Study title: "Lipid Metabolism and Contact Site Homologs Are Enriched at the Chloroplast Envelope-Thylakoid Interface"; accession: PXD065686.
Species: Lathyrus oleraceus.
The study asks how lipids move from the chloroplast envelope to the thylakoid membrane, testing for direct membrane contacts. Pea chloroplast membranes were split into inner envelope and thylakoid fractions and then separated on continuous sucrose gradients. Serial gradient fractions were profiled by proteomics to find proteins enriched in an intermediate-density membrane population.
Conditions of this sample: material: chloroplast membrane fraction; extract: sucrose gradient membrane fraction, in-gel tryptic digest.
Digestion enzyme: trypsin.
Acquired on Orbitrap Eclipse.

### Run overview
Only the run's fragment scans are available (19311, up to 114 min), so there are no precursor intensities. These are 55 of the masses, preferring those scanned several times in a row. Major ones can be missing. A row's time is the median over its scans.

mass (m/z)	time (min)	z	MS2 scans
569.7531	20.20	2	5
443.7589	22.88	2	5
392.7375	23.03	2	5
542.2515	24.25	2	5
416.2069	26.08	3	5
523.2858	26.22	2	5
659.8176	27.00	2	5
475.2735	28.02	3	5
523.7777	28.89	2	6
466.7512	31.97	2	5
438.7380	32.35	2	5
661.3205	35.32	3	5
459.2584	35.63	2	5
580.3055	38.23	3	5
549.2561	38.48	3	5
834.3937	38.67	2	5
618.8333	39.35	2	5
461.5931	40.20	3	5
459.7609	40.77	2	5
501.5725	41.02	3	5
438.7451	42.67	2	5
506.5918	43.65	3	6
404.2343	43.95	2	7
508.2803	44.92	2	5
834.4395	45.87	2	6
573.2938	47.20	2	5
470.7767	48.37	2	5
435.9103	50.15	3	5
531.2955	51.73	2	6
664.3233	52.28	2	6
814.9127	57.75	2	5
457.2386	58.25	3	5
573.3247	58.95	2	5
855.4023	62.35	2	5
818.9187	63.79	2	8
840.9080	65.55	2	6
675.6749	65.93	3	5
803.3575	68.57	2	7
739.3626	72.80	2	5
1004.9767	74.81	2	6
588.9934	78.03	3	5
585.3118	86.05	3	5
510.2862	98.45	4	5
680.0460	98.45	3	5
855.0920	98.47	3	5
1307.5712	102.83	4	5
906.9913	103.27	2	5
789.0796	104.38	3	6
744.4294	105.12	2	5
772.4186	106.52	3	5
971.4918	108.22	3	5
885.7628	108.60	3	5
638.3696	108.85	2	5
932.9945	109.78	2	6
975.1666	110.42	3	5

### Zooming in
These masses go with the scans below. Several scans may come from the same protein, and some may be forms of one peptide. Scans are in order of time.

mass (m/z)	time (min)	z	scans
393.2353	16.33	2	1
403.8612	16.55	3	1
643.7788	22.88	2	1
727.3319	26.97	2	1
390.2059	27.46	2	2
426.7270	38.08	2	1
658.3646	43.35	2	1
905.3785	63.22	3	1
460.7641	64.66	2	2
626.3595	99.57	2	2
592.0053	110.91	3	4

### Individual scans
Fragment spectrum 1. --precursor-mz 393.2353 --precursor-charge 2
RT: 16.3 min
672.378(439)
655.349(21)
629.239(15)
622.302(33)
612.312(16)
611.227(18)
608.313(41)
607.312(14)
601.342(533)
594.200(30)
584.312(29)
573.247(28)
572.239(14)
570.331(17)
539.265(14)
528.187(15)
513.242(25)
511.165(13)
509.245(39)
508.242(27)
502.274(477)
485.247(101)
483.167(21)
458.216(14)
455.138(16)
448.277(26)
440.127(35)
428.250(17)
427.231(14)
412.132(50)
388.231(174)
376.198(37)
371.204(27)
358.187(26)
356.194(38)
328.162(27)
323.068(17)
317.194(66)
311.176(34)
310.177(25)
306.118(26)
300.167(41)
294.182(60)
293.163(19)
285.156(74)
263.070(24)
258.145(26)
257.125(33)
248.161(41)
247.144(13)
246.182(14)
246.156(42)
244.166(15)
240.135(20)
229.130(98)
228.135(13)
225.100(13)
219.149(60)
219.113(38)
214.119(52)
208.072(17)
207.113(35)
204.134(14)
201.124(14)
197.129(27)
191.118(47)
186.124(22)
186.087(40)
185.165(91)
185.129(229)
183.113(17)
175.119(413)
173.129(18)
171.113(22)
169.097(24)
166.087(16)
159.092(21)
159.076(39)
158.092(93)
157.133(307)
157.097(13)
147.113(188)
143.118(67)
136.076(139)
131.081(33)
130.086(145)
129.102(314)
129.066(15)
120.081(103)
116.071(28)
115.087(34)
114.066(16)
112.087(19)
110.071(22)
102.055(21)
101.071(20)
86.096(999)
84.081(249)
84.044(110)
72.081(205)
Ions assigned: y1 +R at 175.119; y2 +A at 246.156; y3 +A at 317.194; y4 +A at 388.231; y5 +N at 502.274; y6 +V at 601.342; y7 +A at 672.378; b2 +IA at 185.129; y1-NH3 at 158.092; y2-NH3 at 229.130; y3-NH3 at 300.167; y4-NH3 at 371.204; y5-NH3 at 485.247; y6-NH3 at 584.312; y7-NH3 at 655.349; a2 at 157.133; AV-CO internal at 143.118; AV internal at 171.113; NA internal at 186.087; VN-CO internal at 186.124; VN internal at 214.119; NAA internal at 257.125; AVN internal at 285.156; NAAA internal at 328.162; AVNA internal at 356.194; imm(V) at 72.081; imm(L/I) at 86.096; imm(R-NH3) at 112.087
ID: IAVNAAAR, 99%
Protein: ACT domain-containing protein (KIW84_071645, A0A9D4ZTD7)

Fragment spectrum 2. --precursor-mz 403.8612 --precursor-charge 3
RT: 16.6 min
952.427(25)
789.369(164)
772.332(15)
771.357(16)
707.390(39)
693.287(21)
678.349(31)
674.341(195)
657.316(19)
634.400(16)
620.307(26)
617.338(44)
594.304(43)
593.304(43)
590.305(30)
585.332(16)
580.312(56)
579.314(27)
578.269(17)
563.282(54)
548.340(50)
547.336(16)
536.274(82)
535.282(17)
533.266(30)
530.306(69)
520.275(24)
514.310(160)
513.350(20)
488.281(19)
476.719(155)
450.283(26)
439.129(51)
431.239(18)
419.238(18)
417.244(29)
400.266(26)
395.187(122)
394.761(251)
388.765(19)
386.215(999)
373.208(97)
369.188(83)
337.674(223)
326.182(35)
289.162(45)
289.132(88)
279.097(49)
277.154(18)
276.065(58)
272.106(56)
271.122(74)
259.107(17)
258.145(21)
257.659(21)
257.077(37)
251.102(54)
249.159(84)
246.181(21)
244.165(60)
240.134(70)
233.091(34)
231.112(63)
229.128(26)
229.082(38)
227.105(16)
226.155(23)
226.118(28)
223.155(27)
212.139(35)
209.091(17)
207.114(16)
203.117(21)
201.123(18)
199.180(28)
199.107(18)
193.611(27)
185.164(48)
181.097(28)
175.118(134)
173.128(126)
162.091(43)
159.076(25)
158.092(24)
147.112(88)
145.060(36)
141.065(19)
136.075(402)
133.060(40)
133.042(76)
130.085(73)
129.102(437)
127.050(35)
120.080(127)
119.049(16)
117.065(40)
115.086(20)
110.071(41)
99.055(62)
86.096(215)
Ions assigned: y1 +R at 175.118; y3 +GG at 289.162; y4 +P at 386.215; y4++ at 193.611; y5 +K at 514.310; y5++ at 257.659; y6 +C[Carbamidomethyl] at 674.341; y6++ at 337.674; y7 +D at 789.369; y7++ at 395.187; y8 +Y at 952.427; y8++ at 476.719; y9++ +L at 533.266; b2 +GS at 145.060; b3 +L at 258.145; y1-NH3 at 158.092; y4-NH3 at 369.188; y6-NH3 at 657.316; y7-H2O at 771.357; b2-H2O at 127.050; b3-H2O at 240.134; a2 at 117.065; SL-CO internal at 173.128; SL internal at 201.123; KP internal at 226.155; LY-CO internal at 249.159; YD-CO internal at 251.102; DC[Carbamidomethyl] internal at 276.065; LY internal at 277.154; YD internal at 279.097; C[Carbamidomethyl]K internal at 289.132; YDC[Carbamidomethyl] internal at 439.129; imm(L/I) at 86.096; imm(C(cam)) at 133.042; imm(Y) at 136.075
ID: GSLYDC[Carbamidomethyl]KPGGR, 99%
Protein: Protein root UVB sensitive 1 (KIW84_024254, A0A9D5B7H6)

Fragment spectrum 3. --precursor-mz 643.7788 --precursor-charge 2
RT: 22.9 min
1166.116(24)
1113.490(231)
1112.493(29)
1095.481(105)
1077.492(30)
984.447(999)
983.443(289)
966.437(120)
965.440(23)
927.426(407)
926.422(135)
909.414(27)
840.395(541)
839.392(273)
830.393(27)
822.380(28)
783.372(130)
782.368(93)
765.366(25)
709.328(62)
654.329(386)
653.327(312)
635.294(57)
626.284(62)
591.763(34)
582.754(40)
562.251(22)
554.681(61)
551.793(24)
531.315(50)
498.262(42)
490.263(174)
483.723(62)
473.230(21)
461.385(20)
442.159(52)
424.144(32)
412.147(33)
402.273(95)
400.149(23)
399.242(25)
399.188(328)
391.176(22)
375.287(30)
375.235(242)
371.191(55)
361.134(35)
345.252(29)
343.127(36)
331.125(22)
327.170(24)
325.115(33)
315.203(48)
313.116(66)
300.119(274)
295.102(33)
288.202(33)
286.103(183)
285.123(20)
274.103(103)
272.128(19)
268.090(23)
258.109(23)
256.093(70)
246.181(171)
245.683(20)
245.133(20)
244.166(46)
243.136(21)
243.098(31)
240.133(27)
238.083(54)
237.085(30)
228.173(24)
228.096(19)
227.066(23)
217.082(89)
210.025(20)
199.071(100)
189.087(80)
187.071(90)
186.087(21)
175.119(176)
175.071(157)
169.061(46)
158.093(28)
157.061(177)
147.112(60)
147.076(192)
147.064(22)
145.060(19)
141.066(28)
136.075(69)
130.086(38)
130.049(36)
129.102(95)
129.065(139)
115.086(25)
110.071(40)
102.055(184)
Ions assigned: y1 +R at 175.119; y2 +L at 288.202; y3 +S at 375.235; y4 +D at 490.263; y5 +Y at 653.327; y6 +E at 782.368; y7 +G at 839.392; y8 +S at 926.422; y9 +G at 983.443; y10 +E at 1112.493; b2 +SS at 175.071; b4 +EG at 361.134; y1-NH3 at 158.093; y4-NH3 at 473.230; y9-H2O at 965.440; b2-H2O at 157.061; b3-H2O at 286.103; b4-H2O at 343.127; a2 at 147.076; SEG-H2O internal at 256.093; SEG internal at 274.103; EGSG internal at 331.125; imm(E) at 102.055; imm(Y) at 136.075
ID: SSEGSGEYDSLR, 99%
Protein: Uncharacterized protein (KIW84_041392, A0A9D5AP81)

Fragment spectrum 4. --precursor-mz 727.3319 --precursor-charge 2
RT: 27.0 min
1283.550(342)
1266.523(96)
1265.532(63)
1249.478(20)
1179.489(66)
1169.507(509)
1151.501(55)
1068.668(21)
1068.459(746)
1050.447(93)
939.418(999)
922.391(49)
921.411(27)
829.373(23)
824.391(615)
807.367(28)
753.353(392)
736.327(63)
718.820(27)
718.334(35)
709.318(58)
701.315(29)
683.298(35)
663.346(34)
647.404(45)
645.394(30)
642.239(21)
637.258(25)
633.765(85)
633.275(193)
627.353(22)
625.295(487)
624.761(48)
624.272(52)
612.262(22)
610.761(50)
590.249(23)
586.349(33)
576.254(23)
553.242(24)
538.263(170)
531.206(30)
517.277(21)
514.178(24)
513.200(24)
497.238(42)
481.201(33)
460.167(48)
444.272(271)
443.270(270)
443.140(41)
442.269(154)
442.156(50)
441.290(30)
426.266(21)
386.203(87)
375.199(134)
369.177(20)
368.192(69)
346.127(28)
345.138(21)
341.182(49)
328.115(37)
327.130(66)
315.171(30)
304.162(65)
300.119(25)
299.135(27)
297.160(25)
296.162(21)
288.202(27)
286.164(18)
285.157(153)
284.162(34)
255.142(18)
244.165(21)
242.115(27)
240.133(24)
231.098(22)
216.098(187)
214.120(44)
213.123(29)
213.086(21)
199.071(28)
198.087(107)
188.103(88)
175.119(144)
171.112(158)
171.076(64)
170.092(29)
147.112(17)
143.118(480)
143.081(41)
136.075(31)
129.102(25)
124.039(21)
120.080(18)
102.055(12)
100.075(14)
Ions assigned: y1 +R at 175.119; y2 +E at 304.162; y3 +A at 375.199; y4 +Y at 538.263; y5 +S at 625.295; y6 +Q at 753.353; y7 +A at 824.391; y8 +D at 939.418; y9 +E at 1068.459; y10 +T at 1169.507; y11 +N at 1283.550; b2 +AV at 171.112; b3 +N at 285.157; b4 +T at 386.203; b7 +EDA at 701.315; b8 +Q at 829.373; y6-NH3 at 736.327; y7-NH3 at 807.367; y8-H2O at 921.411; y8-NH3 at 922.391; y9-H2O at 1050.447; y10-H2O at 1151.501; y10-H2O++ at 576.254; y11-H2O at 1265.532; y11-NH3 at 1266.523; y11-H2O++ at 633.275; y11-NH3++ at 633.765; b4-H2O at 368.192; b4-NH3 at 369.177; b5-H2O at 497.238; b6-H2O at 612.262; b7-H2O at 683.298; a2 at 143.118; parent-NH3++ at 718.820; NT-CO internal at 188.103; NT-H2O internal at 198.087; TE-H2O internal at 213.086; VN internal at 214.120; NT internal at 216.098; TE internal at 231.098; NTE-H2O internal at 327.130; TED-H2O internal at 328.115; NTE internal at 345.138; TED internal at 346.127; NTED internal at 460.167; imm(E) at 102.055; imm(Y) at 136.075
ID: AVNTEDAQSYAER, 99%
Protein: a variant or close relative of GTP-binding protein (KIW84_073052, Q08149)

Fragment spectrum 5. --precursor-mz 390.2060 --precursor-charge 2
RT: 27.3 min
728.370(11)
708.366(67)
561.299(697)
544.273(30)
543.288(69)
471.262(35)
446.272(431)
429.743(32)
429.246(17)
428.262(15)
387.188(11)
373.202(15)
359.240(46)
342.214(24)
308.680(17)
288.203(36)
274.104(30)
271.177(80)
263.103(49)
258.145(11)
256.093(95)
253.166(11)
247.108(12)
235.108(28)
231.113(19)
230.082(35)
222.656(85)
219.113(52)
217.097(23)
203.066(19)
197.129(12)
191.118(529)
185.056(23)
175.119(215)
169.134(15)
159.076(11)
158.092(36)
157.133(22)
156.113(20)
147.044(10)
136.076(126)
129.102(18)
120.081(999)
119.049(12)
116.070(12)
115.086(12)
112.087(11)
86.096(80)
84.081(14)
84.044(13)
Ions assigned: y1 +R at 175.119; y2 +L at 288.203; y3 +A at 359.240; y4 +S at 446.272; y5 +D at 561.299; y6 +F at 708.366; b2 +AF at 219.113; y1-NH3 at 158.092; y2-NH3 at 271.177; y3-NH3 at 342.214; y4-H2O at 428.262; y4-NH3 at 429.246; y5-H2O at 543.288; y5-NH3 at 544.273; a2 at 191.118; SA internal at 159.076; DS-H2O internal at 185.056; DS internal at 203.066; FD-CO internal at 235.108; DSA-H2O internal at 256.093; FD internal at 263.103; DSA internal at 274.104; DSAL internal at 387.188; imm(L/I) at 86.096; imm(R-NH3) at 112.087; imm(F) at 120.081
ID: AFDSALR, 99%
Protein: RNA-binding protein cp31b (KIW84_041942, A0A9D4XEC0)

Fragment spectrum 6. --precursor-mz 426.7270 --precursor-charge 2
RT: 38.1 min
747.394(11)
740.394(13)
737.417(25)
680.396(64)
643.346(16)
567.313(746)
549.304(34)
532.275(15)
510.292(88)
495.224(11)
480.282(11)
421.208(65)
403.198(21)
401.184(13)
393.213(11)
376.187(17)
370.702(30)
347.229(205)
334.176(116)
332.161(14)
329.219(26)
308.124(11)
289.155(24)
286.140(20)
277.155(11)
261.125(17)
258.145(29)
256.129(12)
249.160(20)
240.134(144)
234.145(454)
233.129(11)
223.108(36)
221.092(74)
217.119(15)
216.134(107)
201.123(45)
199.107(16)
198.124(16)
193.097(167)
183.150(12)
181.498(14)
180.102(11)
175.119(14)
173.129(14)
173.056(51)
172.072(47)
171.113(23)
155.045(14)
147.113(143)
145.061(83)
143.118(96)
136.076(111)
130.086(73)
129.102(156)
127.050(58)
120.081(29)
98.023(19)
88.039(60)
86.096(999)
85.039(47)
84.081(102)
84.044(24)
Ions assigned: y1 +K at 147.113; y2 +S at 234.145; y3 +L at 347.229; y4 +Y at 510.292; y5 +G at 567.313; y6 +I at 680.396; y7 +G at 737.417; b2 +DG at 173.056; b3 +I at 286.140; y1-H2O at 129.102; y1-NH3 at 130.086; y2-H2O at 216.134; y2-NH3 at 217.119; y3-H2O at 329.219; y5-H2O at 549.304; b2-H2O at 155.045; a1 at 88.039; a2 at 145.061; a3 at 258.145; GI-CO internal at 143.118; GI internal at 171.113; LS-CO internal at 173.129; GY-CO internal at 193.097; LS internal at 201.123; GY internal at 221.092; YL-CO internal at 249.160; YL internal at 277.155; IGY internal at 334.176; GYLS internal at 421.208; imm(K-NH3) at 84.081; imm(L/I) at 86.096; imm(Y) at 136.076
ID: DGIGYLSK, 99%
Protein: Protein root UVB sensitive 1 (KIW84_024254, A0A9D5B7H6)

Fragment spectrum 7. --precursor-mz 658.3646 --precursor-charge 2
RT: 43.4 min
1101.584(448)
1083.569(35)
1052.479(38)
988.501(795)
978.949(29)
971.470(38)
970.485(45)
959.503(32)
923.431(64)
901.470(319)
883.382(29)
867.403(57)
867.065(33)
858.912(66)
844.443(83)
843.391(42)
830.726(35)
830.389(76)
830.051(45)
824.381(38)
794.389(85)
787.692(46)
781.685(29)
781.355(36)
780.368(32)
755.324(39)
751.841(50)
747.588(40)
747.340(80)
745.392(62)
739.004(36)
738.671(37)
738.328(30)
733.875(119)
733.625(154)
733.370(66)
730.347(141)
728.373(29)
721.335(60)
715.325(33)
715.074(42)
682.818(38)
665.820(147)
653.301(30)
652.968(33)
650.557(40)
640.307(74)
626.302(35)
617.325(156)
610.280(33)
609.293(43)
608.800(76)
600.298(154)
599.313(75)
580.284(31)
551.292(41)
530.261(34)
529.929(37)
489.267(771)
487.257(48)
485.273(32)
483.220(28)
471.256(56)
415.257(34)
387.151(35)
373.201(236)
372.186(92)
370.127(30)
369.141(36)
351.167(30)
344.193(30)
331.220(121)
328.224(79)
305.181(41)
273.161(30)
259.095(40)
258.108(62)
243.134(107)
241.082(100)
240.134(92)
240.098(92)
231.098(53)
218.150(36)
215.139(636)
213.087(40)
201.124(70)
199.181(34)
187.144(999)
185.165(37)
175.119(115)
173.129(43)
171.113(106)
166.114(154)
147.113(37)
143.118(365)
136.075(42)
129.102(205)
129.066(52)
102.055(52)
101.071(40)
Ions assigned: y1 +K at 147.113; y2 +A at 218.150; y3 +S at 305.181; y5 +PS at 489.267; y6 +Q at 617.325; y8 +NI at 844.443; y9 +G at 901.470; y10 +S at 988.501; y11 +L at 1101.584; y11++ at 551.292; b2 +TL at 215.139; b3 +L at 328.224; b4 +S at 415.257; y1-H2O at 129.102; y2-NH3 at 201.124; y5-H2O at 471.256; y6-H2O at 599.313; y6-NH3 at 600.298; y10-H2O at 970.485; y10-NH3 at 971.470; y11-H2O at 1083.569; a2 at 187.144; LSGN internal at 372.186; imm(Q) at 101.071
ID: TLLSGNIQPSSAK, 99%
Protein: Uncharacterized protein (KIW84_041392, A0A9D5AP81)

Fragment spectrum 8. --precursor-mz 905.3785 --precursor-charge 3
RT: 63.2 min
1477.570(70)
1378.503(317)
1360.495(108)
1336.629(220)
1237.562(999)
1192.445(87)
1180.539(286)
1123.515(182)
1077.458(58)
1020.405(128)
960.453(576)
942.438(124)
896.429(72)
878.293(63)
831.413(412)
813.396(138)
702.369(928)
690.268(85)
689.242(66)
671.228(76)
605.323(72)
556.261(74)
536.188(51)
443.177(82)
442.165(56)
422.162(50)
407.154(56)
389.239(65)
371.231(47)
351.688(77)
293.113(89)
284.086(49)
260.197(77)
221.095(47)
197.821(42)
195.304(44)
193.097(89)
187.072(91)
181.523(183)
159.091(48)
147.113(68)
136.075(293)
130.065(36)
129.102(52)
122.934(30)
Ions assigned: y1 +K at 147.113; y2 +L at 260.197; y3 +E at 389.239; y5 +SE at 605.323; y6 +P at 702.369; y6++ at 351.688; y7 +E at 831.413; y8 +E at 960.453; y9 +Y at 1123.515; y10 +G at 1180.539; y11 +G at 1237.562; y12 +V at 1336.629; y20++ at 1077.458; b6 at 690.268; b9 +SNE at 1020.405; b11 +GD at 1192.445; b13 +GE at 1378.503; b14 +V at 1477.570; y1-H2O at 129.102; y3-H2O at 371.231; y7-H2O at 813.396; y8-H2O at 942.438; b4-H2O at 442.165; b13-H2O at 1360.495; EG internal at 187.072; YE internal at 293.113; GGYE internal at 407.154; EEPS internal at 443.177; PSEEL internal at 556.261; imm(Y) at 136.075; imm(W) at 159.091
ID: WGSETESNEGDGEVGGYEEPSEELK, 99%
Protein: RNA-binding protein cp31b (KIW84_041942, A0A9D4XEC0)

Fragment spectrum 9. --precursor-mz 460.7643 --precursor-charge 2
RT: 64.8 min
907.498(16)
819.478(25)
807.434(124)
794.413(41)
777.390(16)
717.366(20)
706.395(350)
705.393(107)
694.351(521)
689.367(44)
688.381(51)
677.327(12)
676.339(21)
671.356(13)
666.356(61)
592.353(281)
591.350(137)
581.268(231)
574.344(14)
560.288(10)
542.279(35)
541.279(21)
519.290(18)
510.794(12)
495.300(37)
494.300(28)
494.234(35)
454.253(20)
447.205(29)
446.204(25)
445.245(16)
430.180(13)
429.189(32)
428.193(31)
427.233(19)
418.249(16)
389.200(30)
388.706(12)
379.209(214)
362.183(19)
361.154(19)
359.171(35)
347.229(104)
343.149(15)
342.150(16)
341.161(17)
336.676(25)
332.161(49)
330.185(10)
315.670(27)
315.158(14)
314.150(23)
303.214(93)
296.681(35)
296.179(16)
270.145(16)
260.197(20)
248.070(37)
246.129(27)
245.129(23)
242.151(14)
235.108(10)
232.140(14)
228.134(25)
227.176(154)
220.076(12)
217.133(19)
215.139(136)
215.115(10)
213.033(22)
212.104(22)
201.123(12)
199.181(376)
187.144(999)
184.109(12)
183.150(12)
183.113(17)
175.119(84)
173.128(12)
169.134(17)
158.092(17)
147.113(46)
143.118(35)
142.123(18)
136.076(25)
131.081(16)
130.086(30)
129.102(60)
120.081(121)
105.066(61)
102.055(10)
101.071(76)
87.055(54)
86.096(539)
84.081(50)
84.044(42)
Ions assigned: y1 +R at 175.119; y2 +G at 232.140; y3 +F at 379.209; y4 +D at 494.234; y5 +S at 581.268; y6 +L at 694.351; y7 +L at 807.434; b2 +IL at 227.176; y1-NH3 at 158.092; y2-NH3 at 215.115; y3-NH3 at 362.183; y6-H2O at 676.339; y6-NH3 at 677.327; a2 at 199.181; imm(L/I) at 86.096; imm(F) at 120.081
ID: ILLSDFGR, 99%
Protein: Protein root UVB sensitive 1 (KIW84_024254, A0A9D5B7H6)

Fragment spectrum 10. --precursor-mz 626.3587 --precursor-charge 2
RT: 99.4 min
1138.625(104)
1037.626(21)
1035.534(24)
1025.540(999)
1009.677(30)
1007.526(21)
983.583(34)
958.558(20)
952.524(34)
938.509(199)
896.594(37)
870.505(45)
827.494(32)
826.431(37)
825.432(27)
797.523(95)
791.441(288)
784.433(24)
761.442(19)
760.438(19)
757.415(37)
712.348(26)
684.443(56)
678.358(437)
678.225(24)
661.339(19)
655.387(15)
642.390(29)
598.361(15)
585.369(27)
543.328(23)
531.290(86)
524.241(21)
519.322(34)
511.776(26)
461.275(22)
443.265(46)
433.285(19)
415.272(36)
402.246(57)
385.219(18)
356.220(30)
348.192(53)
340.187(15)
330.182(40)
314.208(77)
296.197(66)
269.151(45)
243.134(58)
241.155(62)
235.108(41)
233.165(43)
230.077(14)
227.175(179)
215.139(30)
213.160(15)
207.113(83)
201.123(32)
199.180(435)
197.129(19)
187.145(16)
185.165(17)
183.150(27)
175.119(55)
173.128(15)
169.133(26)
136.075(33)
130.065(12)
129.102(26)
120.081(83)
Ions assigned: y1 +R at 175.119; y3 +NL at 402.246; y4 +E at 531.290; y5 +F at 678.358; y6 +I at 791.441; y7 +F at 938.509; y8 +S at 1025.540; y9 +L at 1138.625; b2 +IL at 227.175; b3 +S at 314.208; b4 +F at 461.275; y3-NH3 at 385.219; y8-H2O at 1007.526; b3-H2O at 296.197; b4-H2O at 443.265; a2 at 199.180; a4 at 433.285; LS-CO internal at 173.128; LS internal at 201.123; SF-CO internal at 207.113; SF internal at 235.108; LSF-H2O internal at 330.182; LSF internal at 348.192; imm(F) at 120.081
ID: ILSFIFENLR, 99%
Protein: Uncharacterized protein (KIW84_070139, A0A9D4ZU21)

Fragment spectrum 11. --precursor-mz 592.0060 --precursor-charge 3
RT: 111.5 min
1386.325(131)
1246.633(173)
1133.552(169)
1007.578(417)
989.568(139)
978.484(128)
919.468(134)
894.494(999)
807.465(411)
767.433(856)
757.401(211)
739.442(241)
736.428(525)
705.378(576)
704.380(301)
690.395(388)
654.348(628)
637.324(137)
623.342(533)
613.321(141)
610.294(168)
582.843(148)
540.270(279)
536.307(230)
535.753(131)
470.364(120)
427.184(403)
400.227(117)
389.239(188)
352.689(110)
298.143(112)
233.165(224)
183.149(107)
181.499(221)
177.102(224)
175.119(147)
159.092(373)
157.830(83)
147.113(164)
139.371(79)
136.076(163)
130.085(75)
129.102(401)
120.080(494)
Ions assigned: y1 +K at 147.113; y3 +IE at 389.239; y4 +F at 536.307; y5 +S at 623.342; y6 +L at 736.428; y7 +A at 807.465; y8 +S at 894.494; y9 +L at 1007.578; b6 at 654.348; b7 +I at 767.433; y1-H2O at 129.102; y1-NH3 at 130.085; y9-H2O at 989.568; b6-NH3 at 637.324; a7 at 739.442; PAE internal at 298.143; PAEE internal at 427.184; PAEEI internal at 540.270; imm(F) at 120.080
ID: KVPAEEILSALSFIEK, 99%
Protein: Uncharacterized protein (KIW84_070139, A0A9D4ZU21)

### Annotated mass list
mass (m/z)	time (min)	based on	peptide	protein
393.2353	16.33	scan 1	IAVNAAAR	ACT domain-containing protein (A0A9D4ZTD7)
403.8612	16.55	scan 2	GSLYDC[Carbamidomethyl]KPGGR	Protein root UVB sensitive 1 (A0A9D5B7H6)
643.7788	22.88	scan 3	SSEGSGEYDSLR	Uncharacterized protein (A0A9D5AP81)
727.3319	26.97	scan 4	AVNTEDAQSYAER	a variant or close relative of GTP-binding protein (Q08149)
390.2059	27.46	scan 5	AFDSALR	RNA-binding protein cp31b (A0A9D4XEC0)
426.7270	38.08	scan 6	DGIGYLSK	Protein root UVB sensitive 1 (A0A9D5B7H6)
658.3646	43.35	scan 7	TLLSGNIQPSSAK	Uncharacterized protein (A0A9D5AP81)
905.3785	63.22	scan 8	WGSETESNEGDGEVGGYEEPSEELK	RNA-binding protein cp31b (A0A9D4XEC0)
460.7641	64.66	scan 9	ILLSDFGR	Protein root UVB sensitive 1 (A0A9D5B7H6)
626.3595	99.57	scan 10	ILSFIFENLR	Uncharacterized protein (A0A9D4ZU21)
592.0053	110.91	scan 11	KVPAEEILSALSFIEK	Uncharacterized protein (A0A9D4ZU21)

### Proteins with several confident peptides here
- Scans 2, 6 and 9: 3 peptides of Protein root UVB sensitive 1 (KIW84_024254, A0A9D5B7H6). These scans cover residues 253-268 and 538-548 of its 592 residues.
- Scans 3 and 7: 2 peptides of Uncharacterized protein (KIW84_041392, A0A9D5AP81). These scans cover residues 66-77 and 548-560 of its 726 residues.
- Scans 5 and 8: 2 peptides of RNA-binding protein cp31b (KIW84_041942, A0A9D4XEC0). These scans cover residues 89-113 and 203-209 of its 292 residues.
- Scans 10 and 11: 2 peptides of Uncharacterized protein (KIW84_070139, A0A9D4ZU21). These scans cover residues 94-109 and 186-195 of its 253 residues.